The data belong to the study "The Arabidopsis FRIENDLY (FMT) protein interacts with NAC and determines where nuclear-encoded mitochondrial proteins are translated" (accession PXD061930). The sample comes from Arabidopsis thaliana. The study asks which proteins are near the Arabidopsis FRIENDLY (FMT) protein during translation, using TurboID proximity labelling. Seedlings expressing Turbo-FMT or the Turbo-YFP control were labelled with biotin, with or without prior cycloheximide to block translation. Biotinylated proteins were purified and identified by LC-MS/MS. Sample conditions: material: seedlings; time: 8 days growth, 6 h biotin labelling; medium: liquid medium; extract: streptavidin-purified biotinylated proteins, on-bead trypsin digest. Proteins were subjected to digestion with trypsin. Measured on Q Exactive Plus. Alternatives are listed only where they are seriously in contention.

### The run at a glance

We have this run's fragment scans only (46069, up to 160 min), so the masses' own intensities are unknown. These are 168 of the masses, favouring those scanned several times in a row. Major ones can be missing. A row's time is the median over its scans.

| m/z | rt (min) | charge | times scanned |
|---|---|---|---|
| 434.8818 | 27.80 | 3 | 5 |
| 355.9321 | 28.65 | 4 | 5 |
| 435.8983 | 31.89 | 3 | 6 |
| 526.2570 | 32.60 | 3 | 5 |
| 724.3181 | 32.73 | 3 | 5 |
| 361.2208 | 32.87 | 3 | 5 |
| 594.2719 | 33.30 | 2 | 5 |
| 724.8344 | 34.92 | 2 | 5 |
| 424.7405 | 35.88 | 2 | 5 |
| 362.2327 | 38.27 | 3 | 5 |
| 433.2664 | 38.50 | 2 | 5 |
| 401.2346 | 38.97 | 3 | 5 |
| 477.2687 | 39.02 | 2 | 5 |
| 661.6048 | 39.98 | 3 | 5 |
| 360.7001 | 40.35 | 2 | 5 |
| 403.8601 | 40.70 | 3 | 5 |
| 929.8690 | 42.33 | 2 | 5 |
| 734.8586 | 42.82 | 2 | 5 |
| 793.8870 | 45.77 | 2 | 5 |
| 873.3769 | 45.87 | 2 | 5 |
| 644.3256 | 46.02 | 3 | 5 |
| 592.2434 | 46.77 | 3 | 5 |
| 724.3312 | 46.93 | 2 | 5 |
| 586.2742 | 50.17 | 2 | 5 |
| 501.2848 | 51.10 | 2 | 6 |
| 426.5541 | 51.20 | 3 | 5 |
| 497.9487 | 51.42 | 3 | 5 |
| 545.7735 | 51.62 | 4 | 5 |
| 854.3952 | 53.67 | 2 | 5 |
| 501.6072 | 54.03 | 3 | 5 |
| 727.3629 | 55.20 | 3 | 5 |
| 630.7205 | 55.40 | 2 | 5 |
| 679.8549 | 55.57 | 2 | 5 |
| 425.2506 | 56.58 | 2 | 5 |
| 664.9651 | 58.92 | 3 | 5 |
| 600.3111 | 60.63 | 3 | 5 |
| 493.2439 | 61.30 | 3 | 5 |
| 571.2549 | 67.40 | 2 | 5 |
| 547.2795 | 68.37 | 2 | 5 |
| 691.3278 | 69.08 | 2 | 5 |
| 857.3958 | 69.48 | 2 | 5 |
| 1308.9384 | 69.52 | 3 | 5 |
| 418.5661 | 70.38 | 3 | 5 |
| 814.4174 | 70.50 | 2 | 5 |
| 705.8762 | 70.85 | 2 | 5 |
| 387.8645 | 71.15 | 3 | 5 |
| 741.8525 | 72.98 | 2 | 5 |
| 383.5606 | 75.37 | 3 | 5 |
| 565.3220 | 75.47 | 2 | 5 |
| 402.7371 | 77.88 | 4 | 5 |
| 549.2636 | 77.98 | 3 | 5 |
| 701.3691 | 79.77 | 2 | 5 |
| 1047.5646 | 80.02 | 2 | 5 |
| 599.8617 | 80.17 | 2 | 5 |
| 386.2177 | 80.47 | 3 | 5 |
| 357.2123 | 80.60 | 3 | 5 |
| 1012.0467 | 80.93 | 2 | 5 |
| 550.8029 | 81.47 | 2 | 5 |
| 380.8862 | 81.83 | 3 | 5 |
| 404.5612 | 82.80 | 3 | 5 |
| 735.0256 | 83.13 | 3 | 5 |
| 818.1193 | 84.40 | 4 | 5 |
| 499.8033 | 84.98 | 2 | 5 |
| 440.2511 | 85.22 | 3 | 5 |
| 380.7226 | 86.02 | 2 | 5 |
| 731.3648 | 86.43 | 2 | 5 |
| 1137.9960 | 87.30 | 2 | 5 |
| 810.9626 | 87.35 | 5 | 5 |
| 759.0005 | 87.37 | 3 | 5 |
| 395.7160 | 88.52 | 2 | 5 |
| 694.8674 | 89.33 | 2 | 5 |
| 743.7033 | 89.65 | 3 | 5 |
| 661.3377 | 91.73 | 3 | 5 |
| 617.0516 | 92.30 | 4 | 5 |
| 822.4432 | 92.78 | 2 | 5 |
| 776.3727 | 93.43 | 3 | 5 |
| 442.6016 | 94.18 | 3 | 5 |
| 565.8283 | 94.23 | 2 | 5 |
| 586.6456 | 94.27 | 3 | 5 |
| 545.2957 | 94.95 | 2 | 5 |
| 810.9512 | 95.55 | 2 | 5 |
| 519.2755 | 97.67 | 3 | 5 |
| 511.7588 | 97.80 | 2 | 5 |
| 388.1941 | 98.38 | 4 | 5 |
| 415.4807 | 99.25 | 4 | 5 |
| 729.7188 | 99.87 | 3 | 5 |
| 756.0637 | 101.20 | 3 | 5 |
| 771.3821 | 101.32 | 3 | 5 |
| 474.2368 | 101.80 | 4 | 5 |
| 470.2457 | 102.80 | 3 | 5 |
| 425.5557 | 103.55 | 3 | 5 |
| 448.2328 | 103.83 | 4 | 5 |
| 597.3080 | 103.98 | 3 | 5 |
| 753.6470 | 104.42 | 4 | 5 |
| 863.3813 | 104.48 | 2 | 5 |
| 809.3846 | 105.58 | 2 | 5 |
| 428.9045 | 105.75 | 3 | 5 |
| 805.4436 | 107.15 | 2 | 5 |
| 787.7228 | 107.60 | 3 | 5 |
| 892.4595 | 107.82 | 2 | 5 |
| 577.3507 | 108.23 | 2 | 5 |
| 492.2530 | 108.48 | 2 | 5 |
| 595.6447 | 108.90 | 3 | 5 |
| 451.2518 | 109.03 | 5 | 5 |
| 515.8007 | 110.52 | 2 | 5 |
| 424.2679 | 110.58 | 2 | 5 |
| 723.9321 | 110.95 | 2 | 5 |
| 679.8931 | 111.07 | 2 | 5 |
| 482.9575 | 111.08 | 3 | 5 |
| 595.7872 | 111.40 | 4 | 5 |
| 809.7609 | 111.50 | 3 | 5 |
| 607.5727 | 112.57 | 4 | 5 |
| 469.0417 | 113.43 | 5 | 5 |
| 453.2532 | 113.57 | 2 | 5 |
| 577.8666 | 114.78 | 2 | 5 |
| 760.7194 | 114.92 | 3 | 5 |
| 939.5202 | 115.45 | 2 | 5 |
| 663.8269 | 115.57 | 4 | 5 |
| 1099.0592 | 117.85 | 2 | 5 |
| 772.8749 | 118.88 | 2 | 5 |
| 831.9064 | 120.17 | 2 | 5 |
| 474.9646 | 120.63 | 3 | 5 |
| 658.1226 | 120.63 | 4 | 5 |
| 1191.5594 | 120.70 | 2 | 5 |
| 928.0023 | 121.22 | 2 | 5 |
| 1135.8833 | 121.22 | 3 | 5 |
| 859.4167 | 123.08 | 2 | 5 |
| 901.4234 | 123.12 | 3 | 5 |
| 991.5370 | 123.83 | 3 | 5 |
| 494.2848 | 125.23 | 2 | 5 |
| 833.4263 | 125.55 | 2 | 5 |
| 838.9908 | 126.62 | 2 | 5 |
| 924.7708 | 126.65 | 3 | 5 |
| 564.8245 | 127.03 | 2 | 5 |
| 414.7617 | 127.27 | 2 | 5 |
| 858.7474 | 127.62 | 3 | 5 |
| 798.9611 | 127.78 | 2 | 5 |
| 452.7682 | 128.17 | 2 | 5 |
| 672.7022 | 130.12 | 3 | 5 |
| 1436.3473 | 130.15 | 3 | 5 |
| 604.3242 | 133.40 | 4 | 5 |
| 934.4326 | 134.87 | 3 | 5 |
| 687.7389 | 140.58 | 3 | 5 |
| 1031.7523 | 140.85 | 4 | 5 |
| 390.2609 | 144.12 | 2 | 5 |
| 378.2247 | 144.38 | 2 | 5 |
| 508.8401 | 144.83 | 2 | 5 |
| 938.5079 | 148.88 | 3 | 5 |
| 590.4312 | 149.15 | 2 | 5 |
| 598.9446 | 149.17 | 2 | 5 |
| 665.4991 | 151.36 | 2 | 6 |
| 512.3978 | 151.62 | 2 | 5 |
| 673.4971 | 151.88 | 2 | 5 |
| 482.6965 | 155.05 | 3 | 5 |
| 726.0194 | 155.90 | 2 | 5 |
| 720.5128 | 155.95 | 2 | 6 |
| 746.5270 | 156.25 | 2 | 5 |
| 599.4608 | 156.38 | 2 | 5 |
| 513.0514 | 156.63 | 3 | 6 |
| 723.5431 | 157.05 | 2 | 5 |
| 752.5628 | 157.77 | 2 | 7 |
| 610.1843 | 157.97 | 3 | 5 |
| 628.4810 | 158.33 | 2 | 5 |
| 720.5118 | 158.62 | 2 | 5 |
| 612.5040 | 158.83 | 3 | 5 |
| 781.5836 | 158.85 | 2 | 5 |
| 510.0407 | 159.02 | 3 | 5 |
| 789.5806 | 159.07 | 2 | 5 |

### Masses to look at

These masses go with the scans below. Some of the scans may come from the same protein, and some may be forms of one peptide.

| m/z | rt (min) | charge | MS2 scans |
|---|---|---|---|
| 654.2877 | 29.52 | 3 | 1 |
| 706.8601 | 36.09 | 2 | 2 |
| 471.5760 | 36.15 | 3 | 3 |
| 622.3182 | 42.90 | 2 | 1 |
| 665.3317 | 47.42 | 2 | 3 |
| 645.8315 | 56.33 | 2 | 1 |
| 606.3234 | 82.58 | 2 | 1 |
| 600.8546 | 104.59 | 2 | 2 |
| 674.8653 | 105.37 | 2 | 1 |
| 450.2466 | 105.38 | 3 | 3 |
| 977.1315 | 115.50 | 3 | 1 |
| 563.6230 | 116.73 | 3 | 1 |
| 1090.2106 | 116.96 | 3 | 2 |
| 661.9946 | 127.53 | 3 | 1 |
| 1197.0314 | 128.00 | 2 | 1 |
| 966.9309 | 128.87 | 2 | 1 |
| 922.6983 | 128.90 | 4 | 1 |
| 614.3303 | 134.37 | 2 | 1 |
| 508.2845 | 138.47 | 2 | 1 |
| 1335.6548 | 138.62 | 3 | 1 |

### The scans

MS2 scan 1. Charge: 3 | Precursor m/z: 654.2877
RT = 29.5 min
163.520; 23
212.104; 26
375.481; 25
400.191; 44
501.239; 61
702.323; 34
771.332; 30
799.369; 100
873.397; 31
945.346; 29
Interpreted peaks: y7 (799.369) | y4 (501.239) | y7++ (400.191) | y6 (702.323) | b8 (873.397) | PN internal (212.104)
ID: LSKEQGDDDSSPNSPNDR
ID confidence: tentative
Protein: Uncharacterized protein F14P22.230 (F14P22.230, Q9M2F3), if the peptide is right

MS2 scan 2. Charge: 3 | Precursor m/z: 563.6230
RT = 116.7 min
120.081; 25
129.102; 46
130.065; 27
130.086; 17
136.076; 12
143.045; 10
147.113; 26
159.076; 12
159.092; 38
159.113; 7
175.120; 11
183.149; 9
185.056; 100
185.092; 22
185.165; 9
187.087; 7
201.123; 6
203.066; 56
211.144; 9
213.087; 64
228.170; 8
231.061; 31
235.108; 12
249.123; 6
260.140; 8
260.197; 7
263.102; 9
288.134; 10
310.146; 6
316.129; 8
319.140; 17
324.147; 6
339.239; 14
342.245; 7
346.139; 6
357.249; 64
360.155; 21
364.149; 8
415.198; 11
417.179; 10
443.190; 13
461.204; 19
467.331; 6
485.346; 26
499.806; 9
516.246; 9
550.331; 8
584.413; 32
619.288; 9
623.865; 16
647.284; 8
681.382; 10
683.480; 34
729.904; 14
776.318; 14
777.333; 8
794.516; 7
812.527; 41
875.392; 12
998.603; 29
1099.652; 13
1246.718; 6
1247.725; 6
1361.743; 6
Interpreted peaks: DP internal (213.087) | y3 (357.249) | a2 (203.066) | y1-H2O (129.102) | y7 (812.527) | imm(W) (159.092) | y6 (683.480) | y5 (584.413) | b2 (231.061) | y8 (998.603) | y1 (147.113) | y4 (485.346) | imm(F) (120.081) | DP-CO internal (185.092) | PDF internal (360.155) | PDFT internal (461.204) | y1-NH3 (130.086) | y10++ (623.865) | y12++ (729.904) | y3-H2O (339.239) | y9 (1099.652) | DF-CO internal (235.108) | WEV internal (415.198) | y11++ (681.382) | TW internal (288.134) | TWE internal (417.179) | PL internal (211.144) | TWEV internal (516.246) | DF internal (263.102) | PL-CO internal (183.149) | y8++ (499.806) | VK internal (228.170) | PDFTW internal (647.284) | TW-CO internal (260.140) | y9++ (550.331) | DFT internal (364.149) | WE internal (316.129) | y6++ (342.245) | y2 (260.197) | y7-H2O (794.516) | y10 13C (1247.725) | DFT-H2O internal (346.139) | FT internal (249.123) | y11 (1361.743) | y4-H2O (467.331) | y10 (1246.718)
ID: DDPDFTWEVVKPLK
ID confidence: confident
Protein: S-adenosylmethionine synthase 3 (METK3, Q9SJL8) (or a close relative)

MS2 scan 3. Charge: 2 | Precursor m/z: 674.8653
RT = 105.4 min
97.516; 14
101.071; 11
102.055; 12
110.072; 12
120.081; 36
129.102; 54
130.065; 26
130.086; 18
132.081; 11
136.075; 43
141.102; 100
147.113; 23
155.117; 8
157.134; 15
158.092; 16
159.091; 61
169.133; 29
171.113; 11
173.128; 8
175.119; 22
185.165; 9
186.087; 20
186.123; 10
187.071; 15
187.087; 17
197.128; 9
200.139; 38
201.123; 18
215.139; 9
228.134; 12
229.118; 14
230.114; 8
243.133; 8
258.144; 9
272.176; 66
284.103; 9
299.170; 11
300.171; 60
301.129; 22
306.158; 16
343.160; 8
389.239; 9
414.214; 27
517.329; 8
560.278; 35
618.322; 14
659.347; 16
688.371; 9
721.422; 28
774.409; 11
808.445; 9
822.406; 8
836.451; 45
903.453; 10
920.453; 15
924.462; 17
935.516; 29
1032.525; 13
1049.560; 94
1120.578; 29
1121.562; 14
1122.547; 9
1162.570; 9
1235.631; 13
Interpreted peaks: y9 (1049.560) | a2 (272.176) | imm(W) (159.091) | b2 (300.171) | y1-H2O (129.102) | y7 (836.451) | imm(F) (120.081) | y8 (935.516) | y6 (721.422) | b3 (414.214) | y1 (147.113) | y1-NH3 (130.086) | y10++ (618.322) | y9-NH3 (1032.525) | y10 (1235.631) | imm(E) (102.055) | y2-H2O (258.144) | y3 (389.239) | y4 (517.329)
ID: IWNVDGFKLEK
ID confidence: confident
Protein: Target of rapamycin complex subunit LST8-1 (LST8-1, Q9LV27)

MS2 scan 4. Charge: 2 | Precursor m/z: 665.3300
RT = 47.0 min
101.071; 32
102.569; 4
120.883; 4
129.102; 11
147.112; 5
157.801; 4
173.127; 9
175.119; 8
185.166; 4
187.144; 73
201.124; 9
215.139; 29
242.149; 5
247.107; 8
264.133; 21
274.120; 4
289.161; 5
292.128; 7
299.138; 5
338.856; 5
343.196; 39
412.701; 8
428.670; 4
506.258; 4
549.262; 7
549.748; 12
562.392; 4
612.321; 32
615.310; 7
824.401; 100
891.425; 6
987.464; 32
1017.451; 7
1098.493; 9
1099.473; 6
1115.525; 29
Interpreted peaks: y7 (824.401) | a2 (187.144) | b3 (343.196) | imm(Q) (101.071) | y8 (987.464) | y5 (612.321) | y9 (1115.525) | b2 (215.139) | QY-CO internal (264.133) | y9-NH3++ (549.748) | y9-NH3 (1098.493) | y1 (175.119) | y7++ (412.701) | y9-H2O++ (549.262) | QY internal (292.128) | IQ internal (242.149) | y2 (289.161) | b4 (506.258)
ID: TIQYPDSHVNR
ID confidence: confident
Protein: Target of rapamycin complex subunit LST8-1 (LST8-1, Q9LV27)

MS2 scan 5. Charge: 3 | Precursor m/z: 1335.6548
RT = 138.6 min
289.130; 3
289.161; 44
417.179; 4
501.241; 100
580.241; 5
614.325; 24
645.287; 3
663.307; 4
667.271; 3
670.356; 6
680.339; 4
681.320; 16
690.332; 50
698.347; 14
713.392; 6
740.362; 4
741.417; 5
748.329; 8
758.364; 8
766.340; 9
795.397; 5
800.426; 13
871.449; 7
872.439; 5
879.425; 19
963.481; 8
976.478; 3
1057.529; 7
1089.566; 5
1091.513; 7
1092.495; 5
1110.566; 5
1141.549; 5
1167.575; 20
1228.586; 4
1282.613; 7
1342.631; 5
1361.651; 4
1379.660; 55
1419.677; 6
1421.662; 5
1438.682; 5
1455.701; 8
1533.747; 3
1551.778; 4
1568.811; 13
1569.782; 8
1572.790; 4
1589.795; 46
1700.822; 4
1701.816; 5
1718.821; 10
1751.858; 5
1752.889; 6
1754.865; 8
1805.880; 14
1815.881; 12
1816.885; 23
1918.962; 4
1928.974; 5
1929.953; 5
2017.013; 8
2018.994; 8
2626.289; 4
Interpreted peaks: y4 (501.241) | y12 (1379.660) | y12++ (690.332) | y14 (1589.795) | y2 (289.161) | y5 (614.325) | y10 (1167.575) | b7-NH3 (681.320) | y16 (1805.880) | b7 (698.347) | y7 (800.426) | b16 (1568.811) | y15 (1718.821) | b15 (1455.701) | y8 (963.481) | b17 (1754.865) | y11 (1282.613) | y6 (713.392) | a7 (670.356) | b15-NH3 (1438.682) | PN[+0.9840]GFY internal (580.241) | y15-NH3 (1701.816) | b12 (1141.549) | b14 (1342.631) | b8 (795.397) | y9 (1110.566) | y15-H2O (1700.822) | b7-H2O (680.339) | y12-H2O (1361.651) | b26 (2626.289) | b13 (1228.586) | b16-NH3 (1551.778) | y17 (1918.962) | y14-NH3 (1572.790) | PN[+0.9840]GF internal (417.179) | PN[+0.9840]GFYS internal (667.271)
ID: NLGQDGLPSSTASNILWSTGSLSEPIPN[+0.9840]GFYSVIPDNR
ID confidence: confident
Protein: Uncharacterized protein F14P22.230 (F14P22.230, Q9M2F3)

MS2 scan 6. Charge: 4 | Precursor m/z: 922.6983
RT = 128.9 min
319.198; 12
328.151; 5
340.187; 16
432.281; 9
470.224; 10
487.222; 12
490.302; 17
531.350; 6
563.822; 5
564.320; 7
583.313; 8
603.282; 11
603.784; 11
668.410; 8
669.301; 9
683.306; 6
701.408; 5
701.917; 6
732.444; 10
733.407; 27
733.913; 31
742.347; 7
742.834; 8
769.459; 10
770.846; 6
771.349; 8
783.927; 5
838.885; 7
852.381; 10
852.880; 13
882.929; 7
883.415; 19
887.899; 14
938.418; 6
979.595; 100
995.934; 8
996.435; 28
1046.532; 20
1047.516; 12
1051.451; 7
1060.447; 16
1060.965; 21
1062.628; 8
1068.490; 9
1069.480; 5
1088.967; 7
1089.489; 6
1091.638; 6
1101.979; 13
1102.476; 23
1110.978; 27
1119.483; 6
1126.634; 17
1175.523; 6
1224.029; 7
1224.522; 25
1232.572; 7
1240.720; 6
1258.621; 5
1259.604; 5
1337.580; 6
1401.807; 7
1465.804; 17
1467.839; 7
Interpreted peaks: y9 (979.595) | y13++ 13C (733.913) | b19++ 13C (996.435) | y13++ (733.407) | b21++ (1110.978) | b23++ 13C (1224.522) | b21-NH3++ (1102.476) | b9 (883.415) | y10 (1126.634) | y13 (1465.804) | y9++ (490.302) | b20++ (1060.447) | PEL internal (340.187) | b17++ (887.899) | b21-H2O++ (1101.979) | b16++ 13C (852.880) | PELM[+15.9949] internal (487.222) | y3 (319.198) | b12++ 13C (603.784) | b12++ (603.282) | y7 (769.459) | b4 (470.224) | b16++ (852.381) | b11 (1068.490) | y4 (432.281) | b15++ 13C (771.349) | y10-CH4SO (1062.628) | b19++ (995.934) | b5 (583.313) | y6 (668.410) | y13-CH4SO (1401.807) | y10++ 13C (564.320) | b23++ (1224.029) | b15++ (770.846) | y5 (531.350) | b18++ (938.418) | y10++ (563.822) | y13-CH4SO++ (701.408) | ETP internal (328.151) | y14++ (783.927)
ID: KPEDIGAGDQGHMFGYATDETPELM[+15.9949]PLTHVLATK with an M+2 precursor
ID confidence: fairly confident
Protein: S-adenosylmethionine synthase 3 (METK3, Q9SJL8)

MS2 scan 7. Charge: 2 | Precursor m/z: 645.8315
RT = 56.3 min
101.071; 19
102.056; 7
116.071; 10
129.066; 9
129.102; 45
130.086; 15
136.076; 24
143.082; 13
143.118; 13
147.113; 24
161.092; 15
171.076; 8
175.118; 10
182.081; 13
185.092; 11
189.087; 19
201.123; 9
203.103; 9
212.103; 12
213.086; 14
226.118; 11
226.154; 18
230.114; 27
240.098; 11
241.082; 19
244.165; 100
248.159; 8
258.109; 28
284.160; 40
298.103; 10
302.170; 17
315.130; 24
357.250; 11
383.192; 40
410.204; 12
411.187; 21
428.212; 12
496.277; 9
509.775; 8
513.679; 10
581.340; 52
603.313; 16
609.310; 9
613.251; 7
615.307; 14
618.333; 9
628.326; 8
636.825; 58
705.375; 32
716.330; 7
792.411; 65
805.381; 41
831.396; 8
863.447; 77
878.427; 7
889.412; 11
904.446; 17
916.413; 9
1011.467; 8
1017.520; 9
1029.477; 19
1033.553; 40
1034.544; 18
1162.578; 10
Interpreted peaks: y2 (244.165) | y9 (863.447) | y8 (792.411) | parent-H2O++ (636.825) | y1-H2O (129.102) | y11 (1033.553) | y7 (705.375) | b2 (258.109) | a2 (230.114) | y1 (147.113) | b3 (315.130) | b4-NH3 (411.187) | b11-H2O (1029.477) | b2-NH3 (241.082) | a1 (101.071) | y2-H2O (226.154) | y1-NH3 (130.086) | b4 (428.212) | b4-H2O (410.204) | y3 (357.250) | b2-H2O (240.098) | b3-NH3 (298.103) | SL internal (201.123) | imm(E) (102.056)
ID: QEGLASSSSSLPK
ID confidence: confident
Protein: Regulator of Vps4 activity in the MVB pathway protein (ISTL4, F4JNM2)

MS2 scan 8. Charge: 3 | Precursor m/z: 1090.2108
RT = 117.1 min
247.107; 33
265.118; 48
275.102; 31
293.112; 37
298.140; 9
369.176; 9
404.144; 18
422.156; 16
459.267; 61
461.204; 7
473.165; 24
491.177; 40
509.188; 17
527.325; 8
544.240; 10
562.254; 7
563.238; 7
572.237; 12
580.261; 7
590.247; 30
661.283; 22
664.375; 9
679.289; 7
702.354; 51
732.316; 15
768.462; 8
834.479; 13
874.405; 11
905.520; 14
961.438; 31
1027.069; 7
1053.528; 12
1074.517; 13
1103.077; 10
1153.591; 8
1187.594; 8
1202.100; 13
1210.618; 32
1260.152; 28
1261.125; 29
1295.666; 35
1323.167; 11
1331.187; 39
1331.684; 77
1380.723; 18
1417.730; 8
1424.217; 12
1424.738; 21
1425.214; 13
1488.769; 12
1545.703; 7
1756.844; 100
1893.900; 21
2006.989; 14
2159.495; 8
Interpreted peaks: y16 (1756.844) | y25++ 13C (1331.684) | y4 (459.267) | y6 (702.354) | a2 (265.118) | b4-H2O (491.177) | y25++ (1331.187) | b2 (293.112) | y24++ (1295.666) | y22++ (1210.618) | b2-H2O (275.102) | y9 (961.438) | b5-H2O (590.247) | y23++ (1260.152) | b6-H2O (661.283) | y17 (1893.900) | y26++ (1380.723) | b3-H2O (404.144) | b4 (509.188) | b3 (422.156) | b7-H2O (732.316) | y18 (2006.989) | y10 (1074.517) | y22-NH3++ (1202.100) | y19++ (1053.528) | y27++ (1424.217) | y28++ (1488.769) | y8 (874.405) | y20++ (1103.077) | y11 (1187.594) | y21++ (1153.591) | b6 (679.289)
ID: EYESVAAVNTVVLHPNQTELISGDQN[+0.9840]GNIR
ID confidence: confident
Protein: Target of rapamycin complex subunit LST8-1 (LST8-1, Q9LV27)

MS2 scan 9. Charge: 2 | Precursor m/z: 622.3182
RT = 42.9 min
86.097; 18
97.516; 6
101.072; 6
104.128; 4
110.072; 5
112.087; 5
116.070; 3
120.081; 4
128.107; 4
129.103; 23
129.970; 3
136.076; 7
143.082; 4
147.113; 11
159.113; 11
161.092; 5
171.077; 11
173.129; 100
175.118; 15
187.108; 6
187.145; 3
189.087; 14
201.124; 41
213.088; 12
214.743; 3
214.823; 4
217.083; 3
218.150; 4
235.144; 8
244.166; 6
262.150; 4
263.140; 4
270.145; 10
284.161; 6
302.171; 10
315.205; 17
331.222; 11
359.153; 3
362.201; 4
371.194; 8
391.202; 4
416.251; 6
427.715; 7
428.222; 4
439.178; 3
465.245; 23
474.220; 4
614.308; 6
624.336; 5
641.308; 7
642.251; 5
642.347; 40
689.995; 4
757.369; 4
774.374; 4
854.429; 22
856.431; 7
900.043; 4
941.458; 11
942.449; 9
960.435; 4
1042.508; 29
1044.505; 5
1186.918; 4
Interpreted peaks: a2 (173.129) | b2 (201.124) | y6 (642.347) | y10 (1042.508) | y1-H2O (129.103) | y8 (854.429) | y3 (315.205) | TS internal (189.087) | PD internal (213.088) | y9 (941.458) | y1 (147.113) | TS-H2O internal (171.077) | b3 (302.171) | TPA internal (270.145) | b4-H2O (371.194) | y8++ (427.715) | b3-H2O (284.161) | y4 (416.251) | y6-H2O (624.336) | TS-CO internal (161.092) | y2 (218.150) | y7 (757.369)
ID: TVTSPDPETPAK with an M+1 precursor
ID confidence: confident
Protein: Regulator of Vps4 activity in the MVB pathway protein (ISTL4, F4JNM2)

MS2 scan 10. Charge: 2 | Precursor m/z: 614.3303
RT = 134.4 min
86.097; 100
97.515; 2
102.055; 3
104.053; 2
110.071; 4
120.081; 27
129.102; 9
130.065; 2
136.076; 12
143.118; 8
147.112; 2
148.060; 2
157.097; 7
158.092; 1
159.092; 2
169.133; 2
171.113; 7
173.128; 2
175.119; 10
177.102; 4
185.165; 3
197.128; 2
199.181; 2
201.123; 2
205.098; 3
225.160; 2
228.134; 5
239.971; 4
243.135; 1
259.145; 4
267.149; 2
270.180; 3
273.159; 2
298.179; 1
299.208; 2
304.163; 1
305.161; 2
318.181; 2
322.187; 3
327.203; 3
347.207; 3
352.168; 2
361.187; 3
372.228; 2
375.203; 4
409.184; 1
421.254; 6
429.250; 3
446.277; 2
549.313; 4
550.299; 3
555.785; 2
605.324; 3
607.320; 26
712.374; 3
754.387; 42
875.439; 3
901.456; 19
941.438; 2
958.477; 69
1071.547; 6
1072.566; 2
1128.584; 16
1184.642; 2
Interpreted peaks: imm(L/I) (86.097) | y8 (958.477) | y6 (754.387) | imm(F) (120.081) | y5 (607.320) | y7 (901.456) | y10 (1128.584) | y1 (175.119) | a2 (129.102) | GI-CO internal (143.118) | b2 (157.097) | GI internal (171.113) | y3 (421.254) | GIG internal (228.134) | GF-CO internal (177.102) | GIGF internal (375.203) | y4 (550.299) | y2 (322.187) | b4 (327.203) | parent-H2O++ (605.324) | GF internal (205.098) | imm(E) (102.055) | b3 (270.180) | y2-NH3 (305.161) | IGF internal (318.181) | a4 (299.208) | GFF internal (352.168) | y10-H2O++ (555.785) | GFFG internal (409.184) | y1-NH3 (158.092) | y5++ (304.163)
ID: VGIGFFGEVFR
ID confidence: confident
Protein: Uncharacterized protein F14P22.230 (F14P22.230, Q9M2F3)

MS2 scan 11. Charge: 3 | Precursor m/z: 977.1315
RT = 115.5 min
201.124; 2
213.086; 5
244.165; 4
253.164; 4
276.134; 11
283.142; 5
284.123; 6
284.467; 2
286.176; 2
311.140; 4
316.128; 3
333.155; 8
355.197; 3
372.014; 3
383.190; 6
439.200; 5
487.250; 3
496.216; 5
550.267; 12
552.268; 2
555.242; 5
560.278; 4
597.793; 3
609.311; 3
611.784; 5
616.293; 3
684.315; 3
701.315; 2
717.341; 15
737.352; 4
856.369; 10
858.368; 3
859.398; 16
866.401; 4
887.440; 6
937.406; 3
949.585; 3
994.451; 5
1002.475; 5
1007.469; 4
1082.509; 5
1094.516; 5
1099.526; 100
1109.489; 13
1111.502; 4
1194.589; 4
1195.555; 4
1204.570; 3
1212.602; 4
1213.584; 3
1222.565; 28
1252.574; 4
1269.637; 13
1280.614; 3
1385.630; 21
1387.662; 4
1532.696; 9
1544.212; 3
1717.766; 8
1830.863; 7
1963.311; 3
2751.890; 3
Interpreted peaks: y10 (1099.526) | b11 (1222.565) | b12 (1385.630) | b15++ (859.398) | y6 (717.341) | y12 (1269.637) | b10 (1109.489) | y10++ (550.267) | FQ internal (276.134) | b13 (1532.696) | FQG internal (333.155) | b15 (1717.766) | b16 (1830.863) | y8 (887.440) | PDA internal (284.123) | GIPD internal (383.190) | YFQG internal (496.216) | b10++ (555.242) | y10-NH3 (1082.509) | b11++ (611.784) | y9 (1002.475) | PD internal (213.086) | YFQ internal (439.200) | b9 (994.451) | YF-CO internal (283.142) | y11 (1212.602) | y2 (244.165) | b7 (737.352) | y11-H2O (1194.589) | YF internal (311.140) | b8 (866.401) | y3-H2O (355.197) | y11-H2O++ (597.793) | b11-H2O (1204.570) | y4 (487.250) | y5 (616.293) | b12-H2O++ (684.315) | b3 (286.176) | VT internal (201.124)
ID: TALANEHEQDIYFQGIPDAVTENEPK
ID confidence: confident
Protein: Ras-related protein RABG3a (RABG3A, Q948K8)

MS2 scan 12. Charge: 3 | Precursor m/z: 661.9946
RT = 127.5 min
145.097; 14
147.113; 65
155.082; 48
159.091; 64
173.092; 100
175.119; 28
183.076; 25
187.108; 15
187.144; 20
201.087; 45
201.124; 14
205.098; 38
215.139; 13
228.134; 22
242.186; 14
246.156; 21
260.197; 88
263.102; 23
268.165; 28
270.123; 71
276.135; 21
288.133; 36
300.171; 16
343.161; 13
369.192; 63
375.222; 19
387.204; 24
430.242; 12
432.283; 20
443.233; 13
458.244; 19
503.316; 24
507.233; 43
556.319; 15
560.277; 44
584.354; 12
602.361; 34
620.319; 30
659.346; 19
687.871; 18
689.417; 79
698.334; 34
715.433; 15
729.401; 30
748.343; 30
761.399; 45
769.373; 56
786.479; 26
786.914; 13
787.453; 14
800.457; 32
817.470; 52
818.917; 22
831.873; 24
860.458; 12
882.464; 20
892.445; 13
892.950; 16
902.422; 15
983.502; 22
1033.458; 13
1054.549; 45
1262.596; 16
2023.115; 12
Interpreted peaks: a2 (173.092) | y2 (260.197) | y1 (147.113) | b2 (201.087) | y13++ (761.399) | b6-H2O (748.343) | y13-CH4SO++ (729.401) | y7 (786.479) | b2-H2O (183.076) | y14++ (818.917) | y3 (375.222) | y12++ (687.871) | y15++ 13C (892.950) | y6 (715.433) | b8-H2O (902.422) | y2-H2O (242.186) | y14-CH4SO++ (786.914) | NLD internal (343.161) | b9-H2O (1033.458) | y15++ (892.445)
ID: EAFDFRPGMM[+15.9949]AINLDLK
ID confidence: fairly confident
Lower-ranked matches: EAFDFRPGM[+15.9949]MAINLDLK [doubtful]
Protein: S-adenosylmethionine synthase 3 (METK3, Q9SJL8)

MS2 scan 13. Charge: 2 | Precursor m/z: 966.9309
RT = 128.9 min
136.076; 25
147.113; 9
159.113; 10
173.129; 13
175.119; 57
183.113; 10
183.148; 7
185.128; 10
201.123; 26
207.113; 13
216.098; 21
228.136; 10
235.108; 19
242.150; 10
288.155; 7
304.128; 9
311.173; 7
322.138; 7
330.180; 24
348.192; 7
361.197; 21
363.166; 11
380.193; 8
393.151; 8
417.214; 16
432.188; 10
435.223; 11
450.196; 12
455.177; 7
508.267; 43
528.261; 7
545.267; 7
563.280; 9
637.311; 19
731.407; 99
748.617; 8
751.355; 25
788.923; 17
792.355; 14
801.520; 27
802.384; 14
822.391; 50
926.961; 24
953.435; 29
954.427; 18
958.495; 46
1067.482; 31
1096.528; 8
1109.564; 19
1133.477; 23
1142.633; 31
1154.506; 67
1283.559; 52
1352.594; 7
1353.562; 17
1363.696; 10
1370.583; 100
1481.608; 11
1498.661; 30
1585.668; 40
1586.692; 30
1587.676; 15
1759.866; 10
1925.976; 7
Interpreted peaks: y11 (1370.583) | y9 (1154.506) | y1 (175.119) | y10 (1283.559) | y6 (822.391) | y3 (508.267) | y13 (1585.668) | y8 (1067.482) | y7 (953.435) | b2 (201.123) | y5 (751.355) | b3-H2O (330.180) | y2 (361.197) | SQ internal (216.098) | SF internal (235.108) | y4 (637.311) | y11-NH3 (1353.562) | b4-H2O (417.214) | SF-CO internal (207.113) | a2 (173.129) | SFSQ internal (450.196) | y12-NH3 (1481.608) | FSQ internal (363.166) | b4 (435.223) | b2-H2O (183.113) | SFS-H2O internal (304.128) | b5 (563.280) | b3 (348.192) | SFS internal (322.138) | b5-H2O (545.267)
ID: LSFSQSESNMANEFWR
ID confidence: confident
Protein: Uncharacterized protein F14P22.230 (F14P22.230, Q9M2F3)

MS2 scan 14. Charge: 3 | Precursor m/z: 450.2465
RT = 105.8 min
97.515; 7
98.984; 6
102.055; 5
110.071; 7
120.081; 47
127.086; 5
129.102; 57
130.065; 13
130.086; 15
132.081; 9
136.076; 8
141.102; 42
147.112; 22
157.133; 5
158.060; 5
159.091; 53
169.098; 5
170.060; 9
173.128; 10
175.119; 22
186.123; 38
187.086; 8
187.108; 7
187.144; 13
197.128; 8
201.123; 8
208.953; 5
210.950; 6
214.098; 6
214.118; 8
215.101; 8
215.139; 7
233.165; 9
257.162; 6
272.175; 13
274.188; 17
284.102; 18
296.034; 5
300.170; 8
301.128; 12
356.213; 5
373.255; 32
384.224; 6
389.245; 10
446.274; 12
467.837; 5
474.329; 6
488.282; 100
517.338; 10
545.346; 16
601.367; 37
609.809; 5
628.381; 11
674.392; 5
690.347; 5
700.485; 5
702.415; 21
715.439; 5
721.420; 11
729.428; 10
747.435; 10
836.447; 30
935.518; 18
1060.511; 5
The same neutral mass as scan 3, at another charge and at about the same time. Shared peaks include that scan's b2, y1, y3, y4, y6, y7 and y8.
Interpreted peaks: y1-H2O (129.102) | imm(W) (159.091) | imm(F) (120.081) | y7 (836.447) | y1 (147.112) | y8 (935.518) | y1-NH3 (130.086) | a2 (272.175) | y6 (721.420) | y4 (517.338) | y3 (389.245) | b2 (300.170) | imm(E) (102.055) | y10-NH3++ (609.809)
ID: IWNVDGFKLEK
ID confidence: confident
Protein: Target of rapamycin complex subunit LST8-1 (LST8-1, Q9LV27)
Likely co-fragmented peptide: KLFGVTTLDVVR/3 at m/z 449.94, with y1 (175.119) | y2 (274.188) | y3 (373.255) | b4 (446.274) | y4 (488.282) | b5 (545.346) | y5 (601.367) | y6 (702.415) | b7 (747.435)

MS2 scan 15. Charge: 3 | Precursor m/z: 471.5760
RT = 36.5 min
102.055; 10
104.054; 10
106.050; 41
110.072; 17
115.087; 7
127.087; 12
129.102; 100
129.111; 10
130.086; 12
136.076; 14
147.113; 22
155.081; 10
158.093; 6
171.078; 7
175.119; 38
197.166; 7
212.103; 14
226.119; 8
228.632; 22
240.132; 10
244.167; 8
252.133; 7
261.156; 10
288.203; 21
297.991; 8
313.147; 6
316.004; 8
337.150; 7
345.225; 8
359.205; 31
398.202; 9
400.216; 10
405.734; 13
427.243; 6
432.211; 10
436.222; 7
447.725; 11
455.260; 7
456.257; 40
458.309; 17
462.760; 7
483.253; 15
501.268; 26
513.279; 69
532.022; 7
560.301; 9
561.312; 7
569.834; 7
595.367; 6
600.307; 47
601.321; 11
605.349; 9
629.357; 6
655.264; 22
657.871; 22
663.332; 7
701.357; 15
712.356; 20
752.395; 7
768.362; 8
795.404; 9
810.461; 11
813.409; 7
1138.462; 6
Interpreted peaks: y5 (513.279) | y6 (600.307) | y4 (456.257) | y1 (175.119) | y3 (359.205) | b5 (501.268) | y4++ (228.632) | y7 (701.357) | b5-H2O (483.253) | y9-H2O++ (447.725) | b8-H2O++ (398.202) | b8-H2O (795.404) | b8 (813.409) | GPP internal (252.133) | y1-NH3 (158.093)
ID: KLDGSPNTSGPPSR
ID confidence: confident
Protein: Uncharacterized protein F14P22.230 (F14P22.230, Q9M2F3)

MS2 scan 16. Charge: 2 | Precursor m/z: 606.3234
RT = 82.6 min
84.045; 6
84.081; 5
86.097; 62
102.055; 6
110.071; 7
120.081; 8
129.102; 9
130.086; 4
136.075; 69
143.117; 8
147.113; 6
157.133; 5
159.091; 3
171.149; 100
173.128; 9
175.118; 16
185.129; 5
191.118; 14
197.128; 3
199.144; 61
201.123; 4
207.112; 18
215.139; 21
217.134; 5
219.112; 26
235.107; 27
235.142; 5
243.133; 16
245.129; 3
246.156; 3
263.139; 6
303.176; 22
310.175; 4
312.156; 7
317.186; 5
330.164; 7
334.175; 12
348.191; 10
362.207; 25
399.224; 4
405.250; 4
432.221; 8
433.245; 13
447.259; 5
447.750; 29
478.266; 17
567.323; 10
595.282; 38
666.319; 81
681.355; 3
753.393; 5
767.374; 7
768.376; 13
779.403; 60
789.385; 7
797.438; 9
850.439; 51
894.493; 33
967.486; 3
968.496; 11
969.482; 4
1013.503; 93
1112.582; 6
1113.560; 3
Interpreted peaks: a2 (171.149) | y9 (1013.503) | y6 (666.319) | imm(Y) (136.075) | imm(L/I) (86.097) | b2 (199.144) | y7 (779.403) | y8 (850.439) | y5 (595.282) | YA internal (235.107) | b3 (362.207) | y3 (303.176) | YA-CO internal (207.112) | y1 (175.118) | b4 (433.245) | VYA internal (334.175) | YAI internal (348.191) | y4 (432.221) | VY internal (263.139) | imm(E) (102.055) | imm(E-H2O) (84.045) | VY-CO internal (235.142) | AI-CO internal (157.133) | AI internal (185.129) | VYAI internal (447.259) | a4 (405.250) | y2 (246.156)
ID: VVYAIAYEGAR
ID confidence: confident
Protein: Uncharacterized protein F14P22.230 (F14P22.230, Q9M2F3)

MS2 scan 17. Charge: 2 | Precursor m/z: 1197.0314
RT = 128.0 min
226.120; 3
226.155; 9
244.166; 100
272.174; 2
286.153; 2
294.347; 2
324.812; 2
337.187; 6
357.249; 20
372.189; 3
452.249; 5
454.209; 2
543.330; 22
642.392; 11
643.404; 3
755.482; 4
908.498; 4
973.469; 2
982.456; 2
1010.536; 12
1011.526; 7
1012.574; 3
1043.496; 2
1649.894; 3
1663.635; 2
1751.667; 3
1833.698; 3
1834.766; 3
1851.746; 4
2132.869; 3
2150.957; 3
Interpreted peaks: y2 (244.166) | y3 (357.249) | y2-H2O (226.155) | y17 (1851.746) | y17-H2O (1833.698)
ID: RPSSIPPDSSSSDDESDM[+15.9949]ELPK with an M+1 precursor
ID confidence: tentative
Protein: Regulator of Vps4 activity in the MVB pathway protein (ISTL4, F4JNM2), if the peptide is right

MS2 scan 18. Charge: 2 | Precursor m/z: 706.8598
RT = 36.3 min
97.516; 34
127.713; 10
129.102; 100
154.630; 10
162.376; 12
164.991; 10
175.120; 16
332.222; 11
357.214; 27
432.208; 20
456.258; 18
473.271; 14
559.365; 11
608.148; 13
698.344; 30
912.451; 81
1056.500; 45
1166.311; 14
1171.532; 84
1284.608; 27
Interpreted peaks: y12 (1171.532) | y9 (912.451) | y11 (1056.500) | parent-NH3++ (698.344) | b3 (357.214) | y13 (1284.608) | y4 (456.258) | y1 (175.120)
ID: KLDGSPNTSGPPSR
ID confidence: fairly confident
Protein: Uncharacterized protein F14P22.230 (F14P22.230, Q9M2F3)

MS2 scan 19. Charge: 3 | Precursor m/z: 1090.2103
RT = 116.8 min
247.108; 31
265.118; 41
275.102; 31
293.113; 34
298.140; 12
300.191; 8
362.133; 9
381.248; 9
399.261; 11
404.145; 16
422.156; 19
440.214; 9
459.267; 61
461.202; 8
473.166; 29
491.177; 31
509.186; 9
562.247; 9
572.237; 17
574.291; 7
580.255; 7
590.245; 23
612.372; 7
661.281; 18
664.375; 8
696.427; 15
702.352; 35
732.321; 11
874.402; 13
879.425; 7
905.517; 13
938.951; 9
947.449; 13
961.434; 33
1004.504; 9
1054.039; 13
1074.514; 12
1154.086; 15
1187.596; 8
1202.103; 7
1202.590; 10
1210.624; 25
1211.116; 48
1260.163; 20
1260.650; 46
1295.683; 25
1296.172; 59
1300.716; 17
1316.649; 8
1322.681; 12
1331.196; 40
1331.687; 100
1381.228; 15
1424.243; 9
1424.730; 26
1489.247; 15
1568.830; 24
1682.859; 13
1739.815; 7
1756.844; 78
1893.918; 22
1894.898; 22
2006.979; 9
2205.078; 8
The same precursor as scan 8 and at about the same time. Recurring here: that scan's y16, y17, y18, y22++, y23++, y24++, y25++ and y27++.
Interpreted peaks: y25++ 13C (1331.687) | y16 (1756.844) | y4 (459.267) | y22++ 13C (1211.116) | a2 (265.118) | y25++ (1331.196) | y6 (702.352) | b2 (293.113) | y9 (961.434) | b2-H2O (275.102) | b4-H2O (491.177) | y24++ (1295.683) | y22++ (1210.624) | b5-H2O (590.245) | y17 (1893.918) | y23++ (1260.163) | b3 (422.156) | b6-H2O (661.281) | b3-H2O (404.145) | y8 (874.402) | y17++ (947.449) | y25-NH3++ (1322.681) | y10 (1074.514) | b7-H2O (732.321) | y17-NH3++ (938.951) | b4 (509.186) | y18 (2006.979) | y27++ (1424.243) | y12 (1316.649) | y11 (1187.596) | TVV internal (300.191) | y16-NH3 (1739.815) | y5 (574.291) | y22-NH3++ (1202.103)
ID: EYESVAAVNTVVLHPNQTELISGDQN[+0.9840]GNIR
ID confidence: confident
Protein: Target of rapamycin complex subunit LST8-1 (LST8-1, Q9LV27)

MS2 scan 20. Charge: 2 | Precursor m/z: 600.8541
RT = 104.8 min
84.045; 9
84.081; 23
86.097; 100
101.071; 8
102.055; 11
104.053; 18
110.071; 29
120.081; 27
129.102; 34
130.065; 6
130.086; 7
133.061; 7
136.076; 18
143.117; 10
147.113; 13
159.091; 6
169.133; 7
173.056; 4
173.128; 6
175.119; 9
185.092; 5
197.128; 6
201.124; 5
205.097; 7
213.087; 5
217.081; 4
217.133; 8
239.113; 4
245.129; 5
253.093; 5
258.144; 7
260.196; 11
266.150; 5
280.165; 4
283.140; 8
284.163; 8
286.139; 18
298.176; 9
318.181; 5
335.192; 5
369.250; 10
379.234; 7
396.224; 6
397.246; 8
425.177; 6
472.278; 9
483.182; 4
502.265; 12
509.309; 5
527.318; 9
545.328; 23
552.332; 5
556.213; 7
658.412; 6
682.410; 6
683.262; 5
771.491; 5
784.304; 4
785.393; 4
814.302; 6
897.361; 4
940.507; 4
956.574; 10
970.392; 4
Interpreted peaks: imm(L/I) (86.097) | y1-H2O (129.102) | imm(F) (120.081) | y5 (545.328) | imm(K-NH3) (84.081) | y1 (147.113) | y9 (956.574) | y10++ (527.318) | imm(Q-NH3) (84.045) | PLS internal (298.176) | PGQ internal (283.140) | a2 (217.133) | imm(Q) (101.071) | y1-NH3 (130.086) | y6 (658.412) | PGQL internal (396.224) | y3 (335.192) | b2 (245.129) | PGQLI internal (509.309) | y7 (771.491) | PLS-H2O internal (280.165)
ID: FPGQLIPLSTK
ID confidence: confident
Protein: Uncharacterized protein F14P22.230 (F14P22.230, Q9M2F3)

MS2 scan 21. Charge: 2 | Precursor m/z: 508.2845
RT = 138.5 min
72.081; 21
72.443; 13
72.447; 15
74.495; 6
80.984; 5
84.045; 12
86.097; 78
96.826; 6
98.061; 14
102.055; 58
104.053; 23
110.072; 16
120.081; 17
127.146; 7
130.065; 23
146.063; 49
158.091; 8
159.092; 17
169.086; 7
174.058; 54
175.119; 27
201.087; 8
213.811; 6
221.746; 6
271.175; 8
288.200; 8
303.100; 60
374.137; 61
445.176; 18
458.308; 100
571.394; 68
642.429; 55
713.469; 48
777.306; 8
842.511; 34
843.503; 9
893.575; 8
Interpreted peaks: y4 (458.308) | imm(L/I) (86.097) | y5 (571.394) | b3 (374.137) | b2 (303.100) | imm(E) (102.055) | y6 (642.429) | b1 (174.058) | a1 (146.063) | y7 (713.469) | y8 (842.511) | y1 (175.119) | imm(M) (104.053) | b4 (445.176) | imm(E-H2O) (84.045) | EA internal (201.087) | y1-NH3 (158.091) | y2-NH3 (271.175) | y2 (288.200)
ID: [+42.0106]-MEAALGLLR
ID confidence: confident
Protein: F-actin-capping protein subunit beta (At1g71790, Q9M9G7)

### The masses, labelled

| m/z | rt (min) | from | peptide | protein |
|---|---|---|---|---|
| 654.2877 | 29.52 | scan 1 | LSKEQGDDDSSPNSPNDR (uncertain) | F14P22.230, if the peptide is right |
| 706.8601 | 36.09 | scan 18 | KLDGSPNTSGPPSR | F14P22.230 |
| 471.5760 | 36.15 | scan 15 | KLDGSPNTSGPPSR | F14P22.230 |
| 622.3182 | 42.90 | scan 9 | TVTSPDPETPAK with an M+1 precursor | ISTL4 |
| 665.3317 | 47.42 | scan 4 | TIQYPDSHVNR | LST8-1 |
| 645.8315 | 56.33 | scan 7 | QEGLASSSSSLPK | ISTL4 |
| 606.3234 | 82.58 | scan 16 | VVYAIAYEGAR | F14P22.230 |
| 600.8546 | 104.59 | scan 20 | FPGQLIPLSTK | F14P22.230 |
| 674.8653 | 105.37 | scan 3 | IWNVDGFKLEK | LST8-1 |
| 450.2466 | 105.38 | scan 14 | IWNVDGFKLEK | LST8-1 |
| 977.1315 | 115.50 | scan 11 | TALANEHEQDIYFQGIPDAVTENEPK | RABG3A |
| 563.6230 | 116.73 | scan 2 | DDPDFTWEVVKPLK | METK3 (or a close relative) |
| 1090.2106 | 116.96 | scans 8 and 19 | EYESVAAVNTVVLHPNQTELISGDQN[+0.9840]GNIR | LST8-1 |
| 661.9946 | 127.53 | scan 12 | EAFDFRPGMM[+15.9949]AINLDLK (site uncertain) | METK3 |
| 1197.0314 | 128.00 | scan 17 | RPSSIPPDSSSSDDESDM[+15.9949]ELPK with an M+1 precursor (uncertain) | ISTL4, if the peptide is right |
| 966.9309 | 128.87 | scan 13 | LSFSQSESNMANEFWR | F14P22.230 |
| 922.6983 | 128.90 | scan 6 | KPEDIGAGDQGHMFGYATDETPELM[+15.9949]PLTHVLATK with an M+2 precursor | METK3 |
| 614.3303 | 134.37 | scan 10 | VGIGFFGEVFR | F14P22.230 |
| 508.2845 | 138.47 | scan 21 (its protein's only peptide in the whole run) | [+42.0106]-MEAALGLLR | At1g71790 (rests on one peptide) |
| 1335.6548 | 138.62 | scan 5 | NLGQDGLPSSTASNILWSTGSLSEPIPN[+0.9840]GFYSVIPDNR | F14P22.230 |

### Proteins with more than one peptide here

- Scans 2, 6 and 12: 3 peptides of S-adenosylmethionine synthase 3 (METK3, Q9SJL8). These scans cover residues 114-147, 339-355 and 374-387 of its 390 residues. 1 of the peptides could also come from a close relative.
- Scans 3, 4, 8, 14 and 19: 3 peptides of Target of rapamycin complex subunit LST8-1 (LST8-1, Q9LV27). These scans cover residues 30-40, 115-144 and 237-247 of its 305 residues.
- Scans 5, 10, 13, 15, 16, 18 and 20: 6 peptides of Uncharacterized protein F14P22.230 (F14P22.230, Q9M2F3). These scans cover residues 49-86, 244-254, 308-321, 335-350, 559-569 and 766-776 of its 816 residues. Scan 1 may belong here too.
- Scans 7 and 9: 2 peptides of Regulator of Vps4 activity in the MVB pathway protein (ISTL4, F4JNM2). These scans cover residues 1041-1065 of its 1090 residues. Scan 17 may belong here too.